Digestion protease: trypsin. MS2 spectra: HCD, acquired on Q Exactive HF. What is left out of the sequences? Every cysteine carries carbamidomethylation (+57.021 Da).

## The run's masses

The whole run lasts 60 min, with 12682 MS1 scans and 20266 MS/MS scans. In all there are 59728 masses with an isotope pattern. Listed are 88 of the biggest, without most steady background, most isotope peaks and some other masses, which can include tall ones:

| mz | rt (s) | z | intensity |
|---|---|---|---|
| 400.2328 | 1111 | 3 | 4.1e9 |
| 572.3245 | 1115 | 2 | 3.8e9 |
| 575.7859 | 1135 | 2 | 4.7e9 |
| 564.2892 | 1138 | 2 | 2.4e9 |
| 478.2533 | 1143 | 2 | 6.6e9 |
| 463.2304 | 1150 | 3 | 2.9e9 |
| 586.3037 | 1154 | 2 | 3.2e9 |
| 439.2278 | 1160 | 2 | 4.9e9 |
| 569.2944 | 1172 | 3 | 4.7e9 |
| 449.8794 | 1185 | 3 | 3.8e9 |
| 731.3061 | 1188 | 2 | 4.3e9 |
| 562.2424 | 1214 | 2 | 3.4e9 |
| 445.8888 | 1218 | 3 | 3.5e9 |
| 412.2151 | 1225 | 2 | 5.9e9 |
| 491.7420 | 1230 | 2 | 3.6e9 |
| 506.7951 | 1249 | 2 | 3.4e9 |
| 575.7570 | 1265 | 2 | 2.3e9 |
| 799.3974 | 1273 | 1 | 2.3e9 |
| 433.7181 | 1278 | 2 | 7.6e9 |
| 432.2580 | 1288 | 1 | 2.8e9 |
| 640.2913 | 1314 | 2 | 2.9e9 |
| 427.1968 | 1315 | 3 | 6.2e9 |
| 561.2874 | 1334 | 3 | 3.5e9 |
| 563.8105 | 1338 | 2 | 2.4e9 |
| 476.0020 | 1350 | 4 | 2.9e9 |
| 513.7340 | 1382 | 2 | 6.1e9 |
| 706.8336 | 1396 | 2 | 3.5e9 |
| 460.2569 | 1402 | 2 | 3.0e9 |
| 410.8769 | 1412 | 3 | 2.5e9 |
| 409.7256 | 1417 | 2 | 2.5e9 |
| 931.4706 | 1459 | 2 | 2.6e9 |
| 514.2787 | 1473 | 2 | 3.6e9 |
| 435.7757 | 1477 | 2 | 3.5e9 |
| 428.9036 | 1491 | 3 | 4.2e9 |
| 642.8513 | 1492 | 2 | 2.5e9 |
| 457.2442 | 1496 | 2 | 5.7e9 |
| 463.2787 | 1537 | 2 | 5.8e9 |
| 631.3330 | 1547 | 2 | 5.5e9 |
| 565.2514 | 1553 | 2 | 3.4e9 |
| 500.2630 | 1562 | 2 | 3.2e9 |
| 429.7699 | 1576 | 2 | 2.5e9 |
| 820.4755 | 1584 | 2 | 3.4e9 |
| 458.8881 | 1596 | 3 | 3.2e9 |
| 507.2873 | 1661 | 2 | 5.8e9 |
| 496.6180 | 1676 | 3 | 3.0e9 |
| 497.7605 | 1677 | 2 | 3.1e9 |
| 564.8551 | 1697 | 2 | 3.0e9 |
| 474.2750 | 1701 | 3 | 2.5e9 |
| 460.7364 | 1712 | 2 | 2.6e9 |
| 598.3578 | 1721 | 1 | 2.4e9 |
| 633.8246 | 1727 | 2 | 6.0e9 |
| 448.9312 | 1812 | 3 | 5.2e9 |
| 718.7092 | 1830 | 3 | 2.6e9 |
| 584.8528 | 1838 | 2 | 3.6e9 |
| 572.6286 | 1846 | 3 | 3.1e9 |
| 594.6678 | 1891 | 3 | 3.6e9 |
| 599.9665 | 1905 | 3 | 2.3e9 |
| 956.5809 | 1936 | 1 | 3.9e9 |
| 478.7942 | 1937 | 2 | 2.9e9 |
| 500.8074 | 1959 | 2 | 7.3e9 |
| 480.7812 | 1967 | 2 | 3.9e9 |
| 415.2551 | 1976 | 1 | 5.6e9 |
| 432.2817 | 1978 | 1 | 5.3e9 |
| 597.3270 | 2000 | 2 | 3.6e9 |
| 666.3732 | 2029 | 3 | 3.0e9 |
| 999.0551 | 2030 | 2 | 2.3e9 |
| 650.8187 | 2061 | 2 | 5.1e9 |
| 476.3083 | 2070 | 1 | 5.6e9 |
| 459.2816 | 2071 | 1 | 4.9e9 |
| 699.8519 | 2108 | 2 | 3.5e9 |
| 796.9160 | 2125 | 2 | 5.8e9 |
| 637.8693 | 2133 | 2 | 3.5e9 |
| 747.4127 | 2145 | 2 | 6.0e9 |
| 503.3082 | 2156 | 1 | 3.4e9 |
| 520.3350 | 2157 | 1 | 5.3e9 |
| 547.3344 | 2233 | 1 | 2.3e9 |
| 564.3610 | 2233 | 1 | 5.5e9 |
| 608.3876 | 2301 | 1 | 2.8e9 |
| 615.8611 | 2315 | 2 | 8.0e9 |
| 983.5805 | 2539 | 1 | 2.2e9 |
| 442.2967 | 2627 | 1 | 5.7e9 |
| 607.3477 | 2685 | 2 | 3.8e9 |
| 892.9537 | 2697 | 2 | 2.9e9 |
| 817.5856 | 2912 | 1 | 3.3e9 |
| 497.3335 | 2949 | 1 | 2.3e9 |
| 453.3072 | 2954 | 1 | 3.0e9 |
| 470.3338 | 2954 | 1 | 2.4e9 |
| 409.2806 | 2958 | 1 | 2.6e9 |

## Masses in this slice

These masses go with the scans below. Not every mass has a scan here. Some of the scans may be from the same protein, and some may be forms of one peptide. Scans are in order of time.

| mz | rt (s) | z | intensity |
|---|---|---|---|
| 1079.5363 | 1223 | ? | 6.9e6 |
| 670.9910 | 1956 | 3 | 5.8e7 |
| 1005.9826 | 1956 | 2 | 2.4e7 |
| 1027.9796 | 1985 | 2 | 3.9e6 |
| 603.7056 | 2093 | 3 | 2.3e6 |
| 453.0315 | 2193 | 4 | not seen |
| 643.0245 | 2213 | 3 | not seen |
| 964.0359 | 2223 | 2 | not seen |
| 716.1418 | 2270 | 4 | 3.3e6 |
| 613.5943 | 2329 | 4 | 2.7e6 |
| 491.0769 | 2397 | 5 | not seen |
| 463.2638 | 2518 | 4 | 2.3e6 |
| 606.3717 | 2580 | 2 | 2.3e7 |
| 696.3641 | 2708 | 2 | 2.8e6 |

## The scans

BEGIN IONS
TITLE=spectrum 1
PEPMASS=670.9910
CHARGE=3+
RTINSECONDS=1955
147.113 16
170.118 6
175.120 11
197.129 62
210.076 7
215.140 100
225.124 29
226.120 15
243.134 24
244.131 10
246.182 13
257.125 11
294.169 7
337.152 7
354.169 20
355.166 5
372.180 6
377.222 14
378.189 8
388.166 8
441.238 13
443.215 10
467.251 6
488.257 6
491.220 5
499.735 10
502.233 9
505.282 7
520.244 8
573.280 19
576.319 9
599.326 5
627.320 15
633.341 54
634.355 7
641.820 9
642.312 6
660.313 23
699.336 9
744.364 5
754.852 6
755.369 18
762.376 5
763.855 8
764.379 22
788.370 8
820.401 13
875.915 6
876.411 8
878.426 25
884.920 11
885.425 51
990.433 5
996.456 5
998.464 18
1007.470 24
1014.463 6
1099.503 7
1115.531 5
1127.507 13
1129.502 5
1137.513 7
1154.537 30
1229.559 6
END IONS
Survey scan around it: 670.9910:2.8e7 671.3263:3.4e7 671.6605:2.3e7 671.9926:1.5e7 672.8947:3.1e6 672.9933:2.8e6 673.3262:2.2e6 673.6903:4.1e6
Peak identities:
m/z 147.11: y(1)
m/z 246.18: y(2)
m/z 377.22: y(3)
m/z 505.28: y(4)
m/z 576.32: y(5)
m/z 633.34: y(6)
m/z 764.38: y(7)
m/z 878.43: y(8)
m/z 1007.47: y(9)
m/z 1154.54: y(10)
m/z 641.82: y(11)^2
m/z 699.34: y(12)^2
m/z 763.86: y(13)^2
m/z 820.40: y(14)^2
m/z 884.92: y(15)^2
m/z 243.13: b(2)
m/z 372.18: b(3)
m/z 488.26: y(4)-NH3
m/z 990.43: y(9)-NH3
m/z 1137.51: y(10)-NH3
m/z 754.85: y(13)-H2O^2
m/z 875.92: y(15)-H2O^2
m/z 876.41: y(15)-NH3^2
m/z 225.12: b(2)-H2O
m/z 354.17: b(3)-H2O
m/z 467.25: b(4)-H2O
m/z 1115.53: b(9)-H2O
m/z 215.14: a(2)
m/z 244.13: internal DK
m/z 257.13: internal GAQ
m/z 388.17: internal MGAQ
m/z 520.24: internal EDKF
Possible identities:
1) EIELEDKFENMGAQMVK [confident]

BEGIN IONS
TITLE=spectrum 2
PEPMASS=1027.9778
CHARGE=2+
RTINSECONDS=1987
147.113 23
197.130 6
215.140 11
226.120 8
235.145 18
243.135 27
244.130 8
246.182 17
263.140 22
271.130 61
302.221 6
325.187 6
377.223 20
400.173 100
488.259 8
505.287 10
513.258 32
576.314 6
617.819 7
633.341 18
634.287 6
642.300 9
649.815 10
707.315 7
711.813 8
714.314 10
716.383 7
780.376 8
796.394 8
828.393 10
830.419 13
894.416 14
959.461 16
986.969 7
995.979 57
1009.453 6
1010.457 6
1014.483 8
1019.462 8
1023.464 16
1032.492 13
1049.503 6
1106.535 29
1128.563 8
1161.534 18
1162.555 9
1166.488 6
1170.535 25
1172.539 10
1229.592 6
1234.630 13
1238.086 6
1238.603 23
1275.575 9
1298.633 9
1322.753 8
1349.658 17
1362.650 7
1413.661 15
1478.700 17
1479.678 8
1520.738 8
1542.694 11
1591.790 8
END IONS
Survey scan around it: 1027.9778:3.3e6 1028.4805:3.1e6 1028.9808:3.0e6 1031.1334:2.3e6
Against scan 1, the neutral mass is about 43.99 Da heavier. Recurring here: that scan's y(1), y(2), y(3), y(4), y(5) and y(6).
Peak identities:
m/z 147.11: y(1)
m/z 246.18: y(2)
m/z 377.22: y(3)
m/z 505.29: y(4)
m/z 576.31: y(5)
m/z 633.34: y(6)
m/z 780.38: y(7)
m/z 894.42: y(8)
m/z 1023.46: y(9)
m/z 1170.54: y(10)
m/z 1298.63: y(11)
m/z 649.82: y(11)^2
m/z 1413.66: y(12)
m/z 1542.69: y(13)
m/z 828.39: y(14)^2
m/z 271.13: b(2)
m/z 400.17: b(3)
m/z 513.26: b(4)
m/z 642.30: b(5)
m/z 1032.49: b(8)
m/z 1161.53: b(9)
m/z 1275.58: b(10)
m/z 711.81: b(11)^2
m/z 488.26: y(4)-NH3
m/z 716.38: y(7)-CH4SO
m/z 830.42: y(8)-CH4SO
m/z 959.46: y(9)-CH4SO
m/z 1106.54: y(10)-CH4SO
m/z 1234.63: y(11)-CH4SO
m/z 617.82: y(11)-CH4SO^2
m/z 1349.66: y(12)-CH4SO
m/z 1478.70: y(13)-CH4SO
m/z 1591.79: y(14)-CH4SO
m/z 796.39: y(14)-CH4SO^2
m/z 1014.48: b(8)-H2O
m/z 243.14: a(2)
m/z 995.98: precursor-CH4SO^2
m/z 1019.46: precursor-NH3^2
m/z 244.13: internal DK
Possible identities:
1) (fo)-EIELEDKFENM(ox)GAQMVK [probable]

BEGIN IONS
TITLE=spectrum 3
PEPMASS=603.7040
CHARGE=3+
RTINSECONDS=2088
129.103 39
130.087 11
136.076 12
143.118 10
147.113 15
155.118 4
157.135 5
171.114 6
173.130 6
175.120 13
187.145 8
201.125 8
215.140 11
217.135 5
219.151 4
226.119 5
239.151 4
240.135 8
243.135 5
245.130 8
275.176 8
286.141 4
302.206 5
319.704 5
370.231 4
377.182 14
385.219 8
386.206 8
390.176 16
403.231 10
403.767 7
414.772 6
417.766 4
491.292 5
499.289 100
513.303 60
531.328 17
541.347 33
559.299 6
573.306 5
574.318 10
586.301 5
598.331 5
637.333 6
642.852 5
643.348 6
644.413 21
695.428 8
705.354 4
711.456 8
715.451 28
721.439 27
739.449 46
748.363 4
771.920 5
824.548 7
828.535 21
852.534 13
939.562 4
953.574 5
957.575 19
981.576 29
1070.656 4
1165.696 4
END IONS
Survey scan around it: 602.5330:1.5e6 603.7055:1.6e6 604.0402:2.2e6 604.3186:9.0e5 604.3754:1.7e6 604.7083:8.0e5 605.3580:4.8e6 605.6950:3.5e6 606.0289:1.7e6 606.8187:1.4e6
Peak identities:
m/z 147.11: y(1)
m/z 275.18: y(3)
m/z 403.23: y(4)
m/z 531.33: y(5)
m/z 644.41: y(6)
m/z 715.45: y(7)
m/z 828.54: y(8)
m/z 414.77: y(8)^2
m/z 957.58: y(9)
m/z 1070.66: y(10)
m/z 541.35: b(5)
m/z 319.70: b(6)^2
m/z 739.45: b(7)
m/z 370.23: b(7)^2
m/z 852.53: b(8)
m/z 981.58: b(9)
m/z 491.29: b(9)^2
m/z 1165.70: b(11)
m/z 129.10: y(1)-H2O
m/z 130.09: y(1)-NH3
m/z 201.13: y(2)-NH3
m/z 385.22: y(4)-H2O
m/z 386.21: y(4)-NH3
m/z 939.56: y(9)-H2O
m/z 721.44: b(7)-H2O
m/z 417.77: b(8)-H2O^2
m/z 695.43: b(13)-NH3^2
m/z 711.46: a(7)
m/z 187.15: internal TI-CO
m/z 215.14: internal TI
m/z 243.14: internal IE
Possible identities:
1) IRASLPTIELALKQGAK [confident]

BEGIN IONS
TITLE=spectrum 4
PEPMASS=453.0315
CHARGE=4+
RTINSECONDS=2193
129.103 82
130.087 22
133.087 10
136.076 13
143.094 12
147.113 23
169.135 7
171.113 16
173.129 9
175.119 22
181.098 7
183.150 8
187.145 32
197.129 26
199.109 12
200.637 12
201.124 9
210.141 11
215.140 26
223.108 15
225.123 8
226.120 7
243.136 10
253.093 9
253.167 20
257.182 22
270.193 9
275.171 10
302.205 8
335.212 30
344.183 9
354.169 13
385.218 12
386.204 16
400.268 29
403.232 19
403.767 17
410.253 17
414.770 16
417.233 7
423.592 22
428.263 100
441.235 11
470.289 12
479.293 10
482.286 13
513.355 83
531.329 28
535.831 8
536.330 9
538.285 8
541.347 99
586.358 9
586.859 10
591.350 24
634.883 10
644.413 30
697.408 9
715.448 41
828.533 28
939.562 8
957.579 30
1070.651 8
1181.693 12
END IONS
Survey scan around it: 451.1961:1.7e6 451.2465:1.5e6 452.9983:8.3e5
Same neutral mass as scan 3, in a different charge state, but 2 min later. Recurring here: that scan's y(4), y(5), y(6), y(7), y(8), y(8)^2, y(9) and y(10).
Peak identities:
m/z 147.11: y(1)
m/z 275.17: y(3)
m/z 403.23: y(4)
m/z 531.33: y(5)
m/z 644.41: y(6)
m/z 715.45: y(7)
m/z 828.53: y(8)
m/z 414.77: y(8)^2
m/z 957.58: y(9)
m/z 479.29: y(9)^2
m/z 1070.65: y(10)
m/z 535.83: y(10)^2
m/z 586.36: y(11)^2
m/z 634.88: y(12)^2
m/z 423.59: y(12)^3
m/z 270.19: b(2)
m/z 428.26: b(4)
m/z 541.35: b(5)
m/z 129.10: y(1)-H2O
m/z 130.09: y(1)-NH3
m/z 201.12: y(2)-NH3
m/z 385.22: y(4)-H2O
m/z 386.20: y(4)-NH3
m/z 939.56: y(9)-H2O
m/z 470.29: y(9)-H2O^2
m/z 253.17: b(2)-NH3
m/z 410.25: b(4)-H2O
m/z 482.29: b(9)-H2O^2
m/z 400.27: a(4)
m/z 513.36: a(5)
m/z 171.11: internal PT-CO
m/z 181.10: internal PT-H2O
m/z 187.15: internal TI-CO
m/z 197.13: internal TI-H2O
m/z 199.11: internal PT
m/z 215.14: internal TI
m/z 225.12: internal IE-H2O
m/z 243.14: internal IE
m/z 344.18: internal TIE
m/z 441.24: internal PTIE
m/z 536.33: y(10)^2 iso1
m/z 586.86: y(11)^2 iso1
Possible identities:
1) IRASLPTIELALKQGAK [confident]

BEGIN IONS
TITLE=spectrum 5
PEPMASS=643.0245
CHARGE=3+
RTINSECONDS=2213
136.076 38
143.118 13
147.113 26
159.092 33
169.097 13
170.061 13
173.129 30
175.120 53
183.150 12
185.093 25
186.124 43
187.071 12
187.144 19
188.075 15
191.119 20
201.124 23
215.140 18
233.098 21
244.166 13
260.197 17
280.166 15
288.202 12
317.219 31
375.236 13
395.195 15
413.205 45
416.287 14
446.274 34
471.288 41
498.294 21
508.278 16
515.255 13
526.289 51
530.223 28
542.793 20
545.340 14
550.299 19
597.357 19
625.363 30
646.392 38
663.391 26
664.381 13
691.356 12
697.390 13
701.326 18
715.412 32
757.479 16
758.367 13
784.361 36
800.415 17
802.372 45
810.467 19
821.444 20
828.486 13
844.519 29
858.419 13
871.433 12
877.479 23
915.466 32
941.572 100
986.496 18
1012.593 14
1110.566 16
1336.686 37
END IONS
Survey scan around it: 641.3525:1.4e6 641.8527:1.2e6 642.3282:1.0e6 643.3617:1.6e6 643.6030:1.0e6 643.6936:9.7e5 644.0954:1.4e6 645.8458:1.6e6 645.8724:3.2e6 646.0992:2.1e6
Peak identities:
m/z 260.20: y(2)
m/z 317.22: y(3)
m/z 416.29: y(4)
m/z 757.48: y(7)
m/z 844.52: y(8)
m/z 941.57: y(9)
m/z 471.29: y(9)^2
m/z 1012.59: y(10)
m/z 701.33: b(6)
m/z 802.37: b(7)
m/z 915.47: b(8)
m/z 986.50: b(9)
m/z 498.29: y(10)-NH3^2
m/z 784.36: b(7)-H2O
m/z 413.21: internal PSLD
m/z 526.29: internal PSLDL
m/z 159.09: W immonium
Possible identities:
1) WKEGD(me)ATLAPSLDLVGKI [possible]
2) WKE(me)GDATLAPSLDLVGKI [unlikely]
3) WK(me)EGDATLAPSLDLVGKI [unlikely]

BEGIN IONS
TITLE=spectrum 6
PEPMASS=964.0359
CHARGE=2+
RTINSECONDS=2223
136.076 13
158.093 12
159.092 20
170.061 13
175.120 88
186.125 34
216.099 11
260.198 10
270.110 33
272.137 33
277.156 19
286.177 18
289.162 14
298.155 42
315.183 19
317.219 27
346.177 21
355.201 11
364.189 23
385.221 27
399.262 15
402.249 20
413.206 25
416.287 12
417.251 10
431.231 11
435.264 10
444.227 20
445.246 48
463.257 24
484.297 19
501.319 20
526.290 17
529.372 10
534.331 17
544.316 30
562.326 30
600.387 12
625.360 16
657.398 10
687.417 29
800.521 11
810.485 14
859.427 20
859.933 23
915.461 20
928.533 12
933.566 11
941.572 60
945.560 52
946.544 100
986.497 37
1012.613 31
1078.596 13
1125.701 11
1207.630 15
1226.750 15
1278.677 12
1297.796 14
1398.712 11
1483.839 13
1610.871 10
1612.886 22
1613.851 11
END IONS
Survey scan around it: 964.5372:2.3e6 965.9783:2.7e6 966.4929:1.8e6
Peak identities: none made
Possible identities: none found

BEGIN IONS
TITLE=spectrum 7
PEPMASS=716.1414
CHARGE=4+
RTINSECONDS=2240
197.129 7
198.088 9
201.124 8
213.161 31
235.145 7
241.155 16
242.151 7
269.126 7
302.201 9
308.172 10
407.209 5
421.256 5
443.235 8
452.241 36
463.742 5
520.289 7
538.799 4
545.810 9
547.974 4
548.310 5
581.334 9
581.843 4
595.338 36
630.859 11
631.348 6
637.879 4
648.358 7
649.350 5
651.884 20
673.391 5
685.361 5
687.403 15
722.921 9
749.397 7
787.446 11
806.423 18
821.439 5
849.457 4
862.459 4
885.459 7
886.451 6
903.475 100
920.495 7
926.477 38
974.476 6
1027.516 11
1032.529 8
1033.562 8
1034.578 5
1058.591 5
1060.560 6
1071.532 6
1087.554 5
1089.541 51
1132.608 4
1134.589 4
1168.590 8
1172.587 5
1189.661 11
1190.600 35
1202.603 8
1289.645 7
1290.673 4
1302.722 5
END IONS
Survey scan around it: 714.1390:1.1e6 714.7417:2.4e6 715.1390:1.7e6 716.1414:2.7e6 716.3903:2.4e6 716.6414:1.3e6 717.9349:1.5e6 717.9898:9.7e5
Peak identities:
m/z 407.21: y(3)
m/z 520.29: y(4)
m/z 648.36: y(5)
m/z 749.40: y(6)
m/z 806.42: y(7)
m/z 903.48: y(8)
m/z 452.24: y(8)^2
m/z 1032.53: y(9)
m/z 1089.54: y(10)
m/z 1202.60: y(11)
m/z 1289.65: y(12)
m/z 308.17: b(3)
m/z 421.26: b(4)
m/z 849.46: b(8)
m/z 920.50: b(9)
m/z 1033.56: b(10)
m/z 545.81: b(11)^2
m/z 1189.66: b(12)
m/z 595.34: b(12)^2
m/z 651.88: b(13)^2
m/z 687.40: b(14)^2
m/z 722.92: b(15)^2
m/z 885.46: y(8)-H2O
m/z 886.45: y(8)-NH3
m/z 443.24: y(8)-H2O^2
m/z 1071.53: y(10)-H2O
m/z 201.12: internal SI
m/z 213.16: internal VI
m/z 242.15: internal QL
Possible identities:
1) GHIINKGEAIGVIAAQSIGEPGTQLTMR [confident]

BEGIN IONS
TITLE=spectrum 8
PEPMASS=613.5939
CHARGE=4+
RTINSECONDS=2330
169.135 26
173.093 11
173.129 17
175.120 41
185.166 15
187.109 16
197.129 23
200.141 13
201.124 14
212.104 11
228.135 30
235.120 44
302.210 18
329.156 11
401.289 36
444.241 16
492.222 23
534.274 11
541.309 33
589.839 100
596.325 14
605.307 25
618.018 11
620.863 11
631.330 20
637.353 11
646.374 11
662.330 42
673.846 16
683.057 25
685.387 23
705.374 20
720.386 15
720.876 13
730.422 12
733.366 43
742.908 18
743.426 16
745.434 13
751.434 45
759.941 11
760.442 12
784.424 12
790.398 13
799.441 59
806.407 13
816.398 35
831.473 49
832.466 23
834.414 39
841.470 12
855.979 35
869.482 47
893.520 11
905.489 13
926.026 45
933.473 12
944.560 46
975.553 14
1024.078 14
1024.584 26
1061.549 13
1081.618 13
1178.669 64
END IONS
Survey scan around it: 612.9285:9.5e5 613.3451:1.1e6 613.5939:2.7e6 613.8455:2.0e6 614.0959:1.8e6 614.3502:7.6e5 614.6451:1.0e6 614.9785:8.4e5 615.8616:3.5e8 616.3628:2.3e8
Peak identities:
m/z 175.12: y(1)
m/z 730.42: y(6)
m/z 831.47: y(7)
m/z 944.56: y(8)
m/z 1081.62: y(9)
m/z 541.31: y(9)^2
m/z 1178.67: y(10)
m/z 589.84: y(10)^2
m/z 646.37: y(11)^2
m/z 759.94: y(13)^2
m/z 329.16: b(3)
m/z 492.22: b(4)
m/z 605.31: b(5)
m/z 662.33: b(6)
m/z 733.37: b(7)
m/z 834.41: b(8)
m/z 933.47: b(9)
m/z 1061.55: b(10)
m/z 637.35: b(12)^2
m/z 751.43: y(13)-NH3^2
m/z 816.40: b(8)-H2O
m/z 705.37: a(7)
m/z 905.49: a(9)
m/z 173.09: internal AT
m/z 173.13: internal TV-CO
m/z 200.14: internal VQ-CO
m/z 201.12: internal TV
m/z 228.14: internal VQ
m/z 235.12: internal PH
m/z 760.44: y(13)^2 iso1
Possible identities:
1) RGDYLGATVQVIPHITNAIKER [confident]

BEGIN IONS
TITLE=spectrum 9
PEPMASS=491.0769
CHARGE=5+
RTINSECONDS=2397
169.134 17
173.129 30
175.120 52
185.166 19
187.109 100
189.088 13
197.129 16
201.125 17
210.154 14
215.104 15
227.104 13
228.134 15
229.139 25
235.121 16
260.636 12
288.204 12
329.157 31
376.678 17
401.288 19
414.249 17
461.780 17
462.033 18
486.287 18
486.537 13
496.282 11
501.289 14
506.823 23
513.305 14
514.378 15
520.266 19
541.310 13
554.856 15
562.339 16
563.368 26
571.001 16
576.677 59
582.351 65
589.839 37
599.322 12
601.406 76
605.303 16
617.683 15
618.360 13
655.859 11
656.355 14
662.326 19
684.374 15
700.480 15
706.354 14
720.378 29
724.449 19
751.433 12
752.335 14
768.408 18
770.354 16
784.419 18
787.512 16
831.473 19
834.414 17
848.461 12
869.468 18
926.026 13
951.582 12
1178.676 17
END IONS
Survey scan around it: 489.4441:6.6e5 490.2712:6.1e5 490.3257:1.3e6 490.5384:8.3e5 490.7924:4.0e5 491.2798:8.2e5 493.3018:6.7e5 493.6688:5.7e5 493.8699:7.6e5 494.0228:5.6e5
Same neutral mass as scan 8, at another charge. Shared peaks include that scan's b(5), b(6), b(8), y(1), y(7), y(9)^2, y(10) and y(10)^2.
Peak identities:
m/z 175.12: y(1)
m/z 831.47: y(7)
m/z 541.31: y(9)^2
m/z 1178.68: y(10)
m/z 589.84: y(10)^2
m/z 329.16: b(3)
m/z 605.30: b(5)
m/z 662.33: b(6)
m/z 834.41: b(8)
m/z 414.25: y(3)-H2O
m/z 751.43: y(13)-NH3^2
Possible identities:
1) RGDYLGATVQVIPHITNAIKER [probable]

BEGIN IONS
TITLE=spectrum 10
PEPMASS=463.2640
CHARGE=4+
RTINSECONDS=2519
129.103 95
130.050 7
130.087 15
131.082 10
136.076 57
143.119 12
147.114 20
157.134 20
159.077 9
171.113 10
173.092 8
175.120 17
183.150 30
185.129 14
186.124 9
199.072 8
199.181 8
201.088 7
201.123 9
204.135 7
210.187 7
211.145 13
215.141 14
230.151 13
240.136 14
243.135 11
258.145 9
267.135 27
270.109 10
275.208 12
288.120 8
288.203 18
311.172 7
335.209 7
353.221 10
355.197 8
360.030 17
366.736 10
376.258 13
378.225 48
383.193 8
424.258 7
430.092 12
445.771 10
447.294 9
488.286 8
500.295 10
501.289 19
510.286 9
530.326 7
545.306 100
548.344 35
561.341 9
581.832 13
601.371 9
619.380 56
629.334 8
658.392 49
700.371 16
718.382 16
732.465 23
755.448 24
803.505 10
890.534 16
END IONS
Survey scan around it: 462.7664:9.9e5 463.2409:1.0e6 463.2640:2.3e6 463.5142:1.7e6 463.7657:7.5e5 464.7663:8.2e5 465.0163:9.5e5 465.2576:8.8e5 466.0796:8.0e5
Peak identities:
m/z 147.11: y(1)
m/z 275.21: y(2)
m/z 376.26: y(3)
m/z 447.29: y(4)
m/z 548.34: y(5)
m/z 619.38: y(6)
m/z 732.47: y(7)
m/z 366.74: y(7)^2
m/z 803.51: y(8)
m/z 890.53: y(9)
m/z 445.77: y(9)^2
m/z 510.29: y(10)^2
m/z 378.23: y(11)^3
m/z 258.15: b(2)
m/z 718.38: b(6)
m/z 129.10: y(1)-H2O
m/z 130.09: y(1)-NH3
m/z 530.33: y(5)-H2O
m/z 601.37: y(6)-H2O
m/z 501.29: y(10)-H2O^2
m/z 240.14: b(2)-H2O
m/z 353.22: b(3)-H2O
m/z 500.30: b(4)-H2O
m/z 629.33: b(5)-H2O
m/z 700.37: b(6)-H2O
m/z 230.15: a(2)
m/z 270.11: internal ESA-H2O
m/z 288.12: internal ESA
Possible identities:
1) EKIFEALESALATATKK [confident]

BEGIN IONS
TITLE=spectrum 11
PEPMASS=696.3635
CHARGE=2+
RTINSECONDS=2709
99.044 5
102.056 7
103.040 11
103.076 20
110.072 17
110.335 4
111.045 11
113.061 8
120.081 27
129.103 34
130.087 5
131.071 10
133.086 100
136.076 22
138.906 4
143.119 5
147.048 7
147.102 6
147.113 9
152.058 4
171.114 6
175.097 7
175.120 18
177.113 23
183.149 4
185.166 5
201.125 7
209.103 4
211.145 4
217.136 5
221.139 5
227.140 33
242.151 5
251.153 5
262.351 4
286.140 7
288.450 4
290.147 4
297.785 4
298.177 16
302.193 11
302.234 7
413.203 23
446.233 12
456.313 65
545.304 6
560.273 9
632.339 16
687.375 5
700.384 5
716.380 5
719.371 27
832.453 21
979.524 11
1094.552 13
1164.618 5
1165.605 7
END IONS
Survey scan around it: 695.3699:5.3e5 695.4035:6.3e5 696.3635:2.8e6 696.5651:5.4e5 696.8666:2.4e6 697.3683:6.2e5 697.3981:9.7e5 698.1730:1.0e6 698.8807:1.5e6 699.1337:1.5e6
Peak identities:
m/z 175.12: y(1)
m/z 290.15: y(2)
m/z 446.23: y(4)
m/z 545.30: y(5)
m/z 632.34: y(6)
m/z 719.37: y(7)
m/z 832.45: y(8)
m/z 979.52: y(9)
m/z 1094.55: y(10)
m/z 227.14: b(2)
m/z 298.18: b(3)
m/z 413.20: b(4)
m/z 560.27: b(5)
m/z 286.14: internal VAD
m/z 120.08: F immonium
Possible identities:
1) (fo)-VVADFLSSVGVDR [probable]

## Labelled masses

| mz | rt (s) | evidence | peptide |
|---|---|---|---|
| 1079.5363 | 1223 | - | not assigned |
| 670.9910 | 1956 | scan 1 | EIELEDKFENMGAQMVK |
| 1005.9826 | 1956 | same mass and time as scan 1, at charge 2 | EIELEDKFENMGAQMVK |
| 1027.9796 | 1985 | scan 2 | (fo)-EIELEDKFENM(ox)GAQMVK |
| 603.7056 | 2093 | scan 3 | IRASLPTIELALKQGAK |
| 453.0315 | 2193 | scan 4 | IRASLPTIELALKQGAK |
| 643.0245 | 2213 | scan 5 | WKEGD(me)ATLAPSLDLVGKI (site uncertain) |
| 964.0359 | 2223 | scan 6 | not assigned |
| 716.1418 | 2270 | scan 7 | GHIINKGEAIGVIAAQSIGEPGTQLTMR |
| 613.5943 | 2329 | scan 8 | RGDYLGATVQVIPHITNAIKER |
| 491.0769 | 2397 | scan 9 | RGDYLGATVQVIPHITNAIKER |
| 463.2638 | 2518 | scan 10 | EKIFEALESALATATKK |
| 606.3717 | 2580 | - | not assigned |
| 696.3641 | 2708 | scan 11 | (fo)-VVADFLSSVGVDR |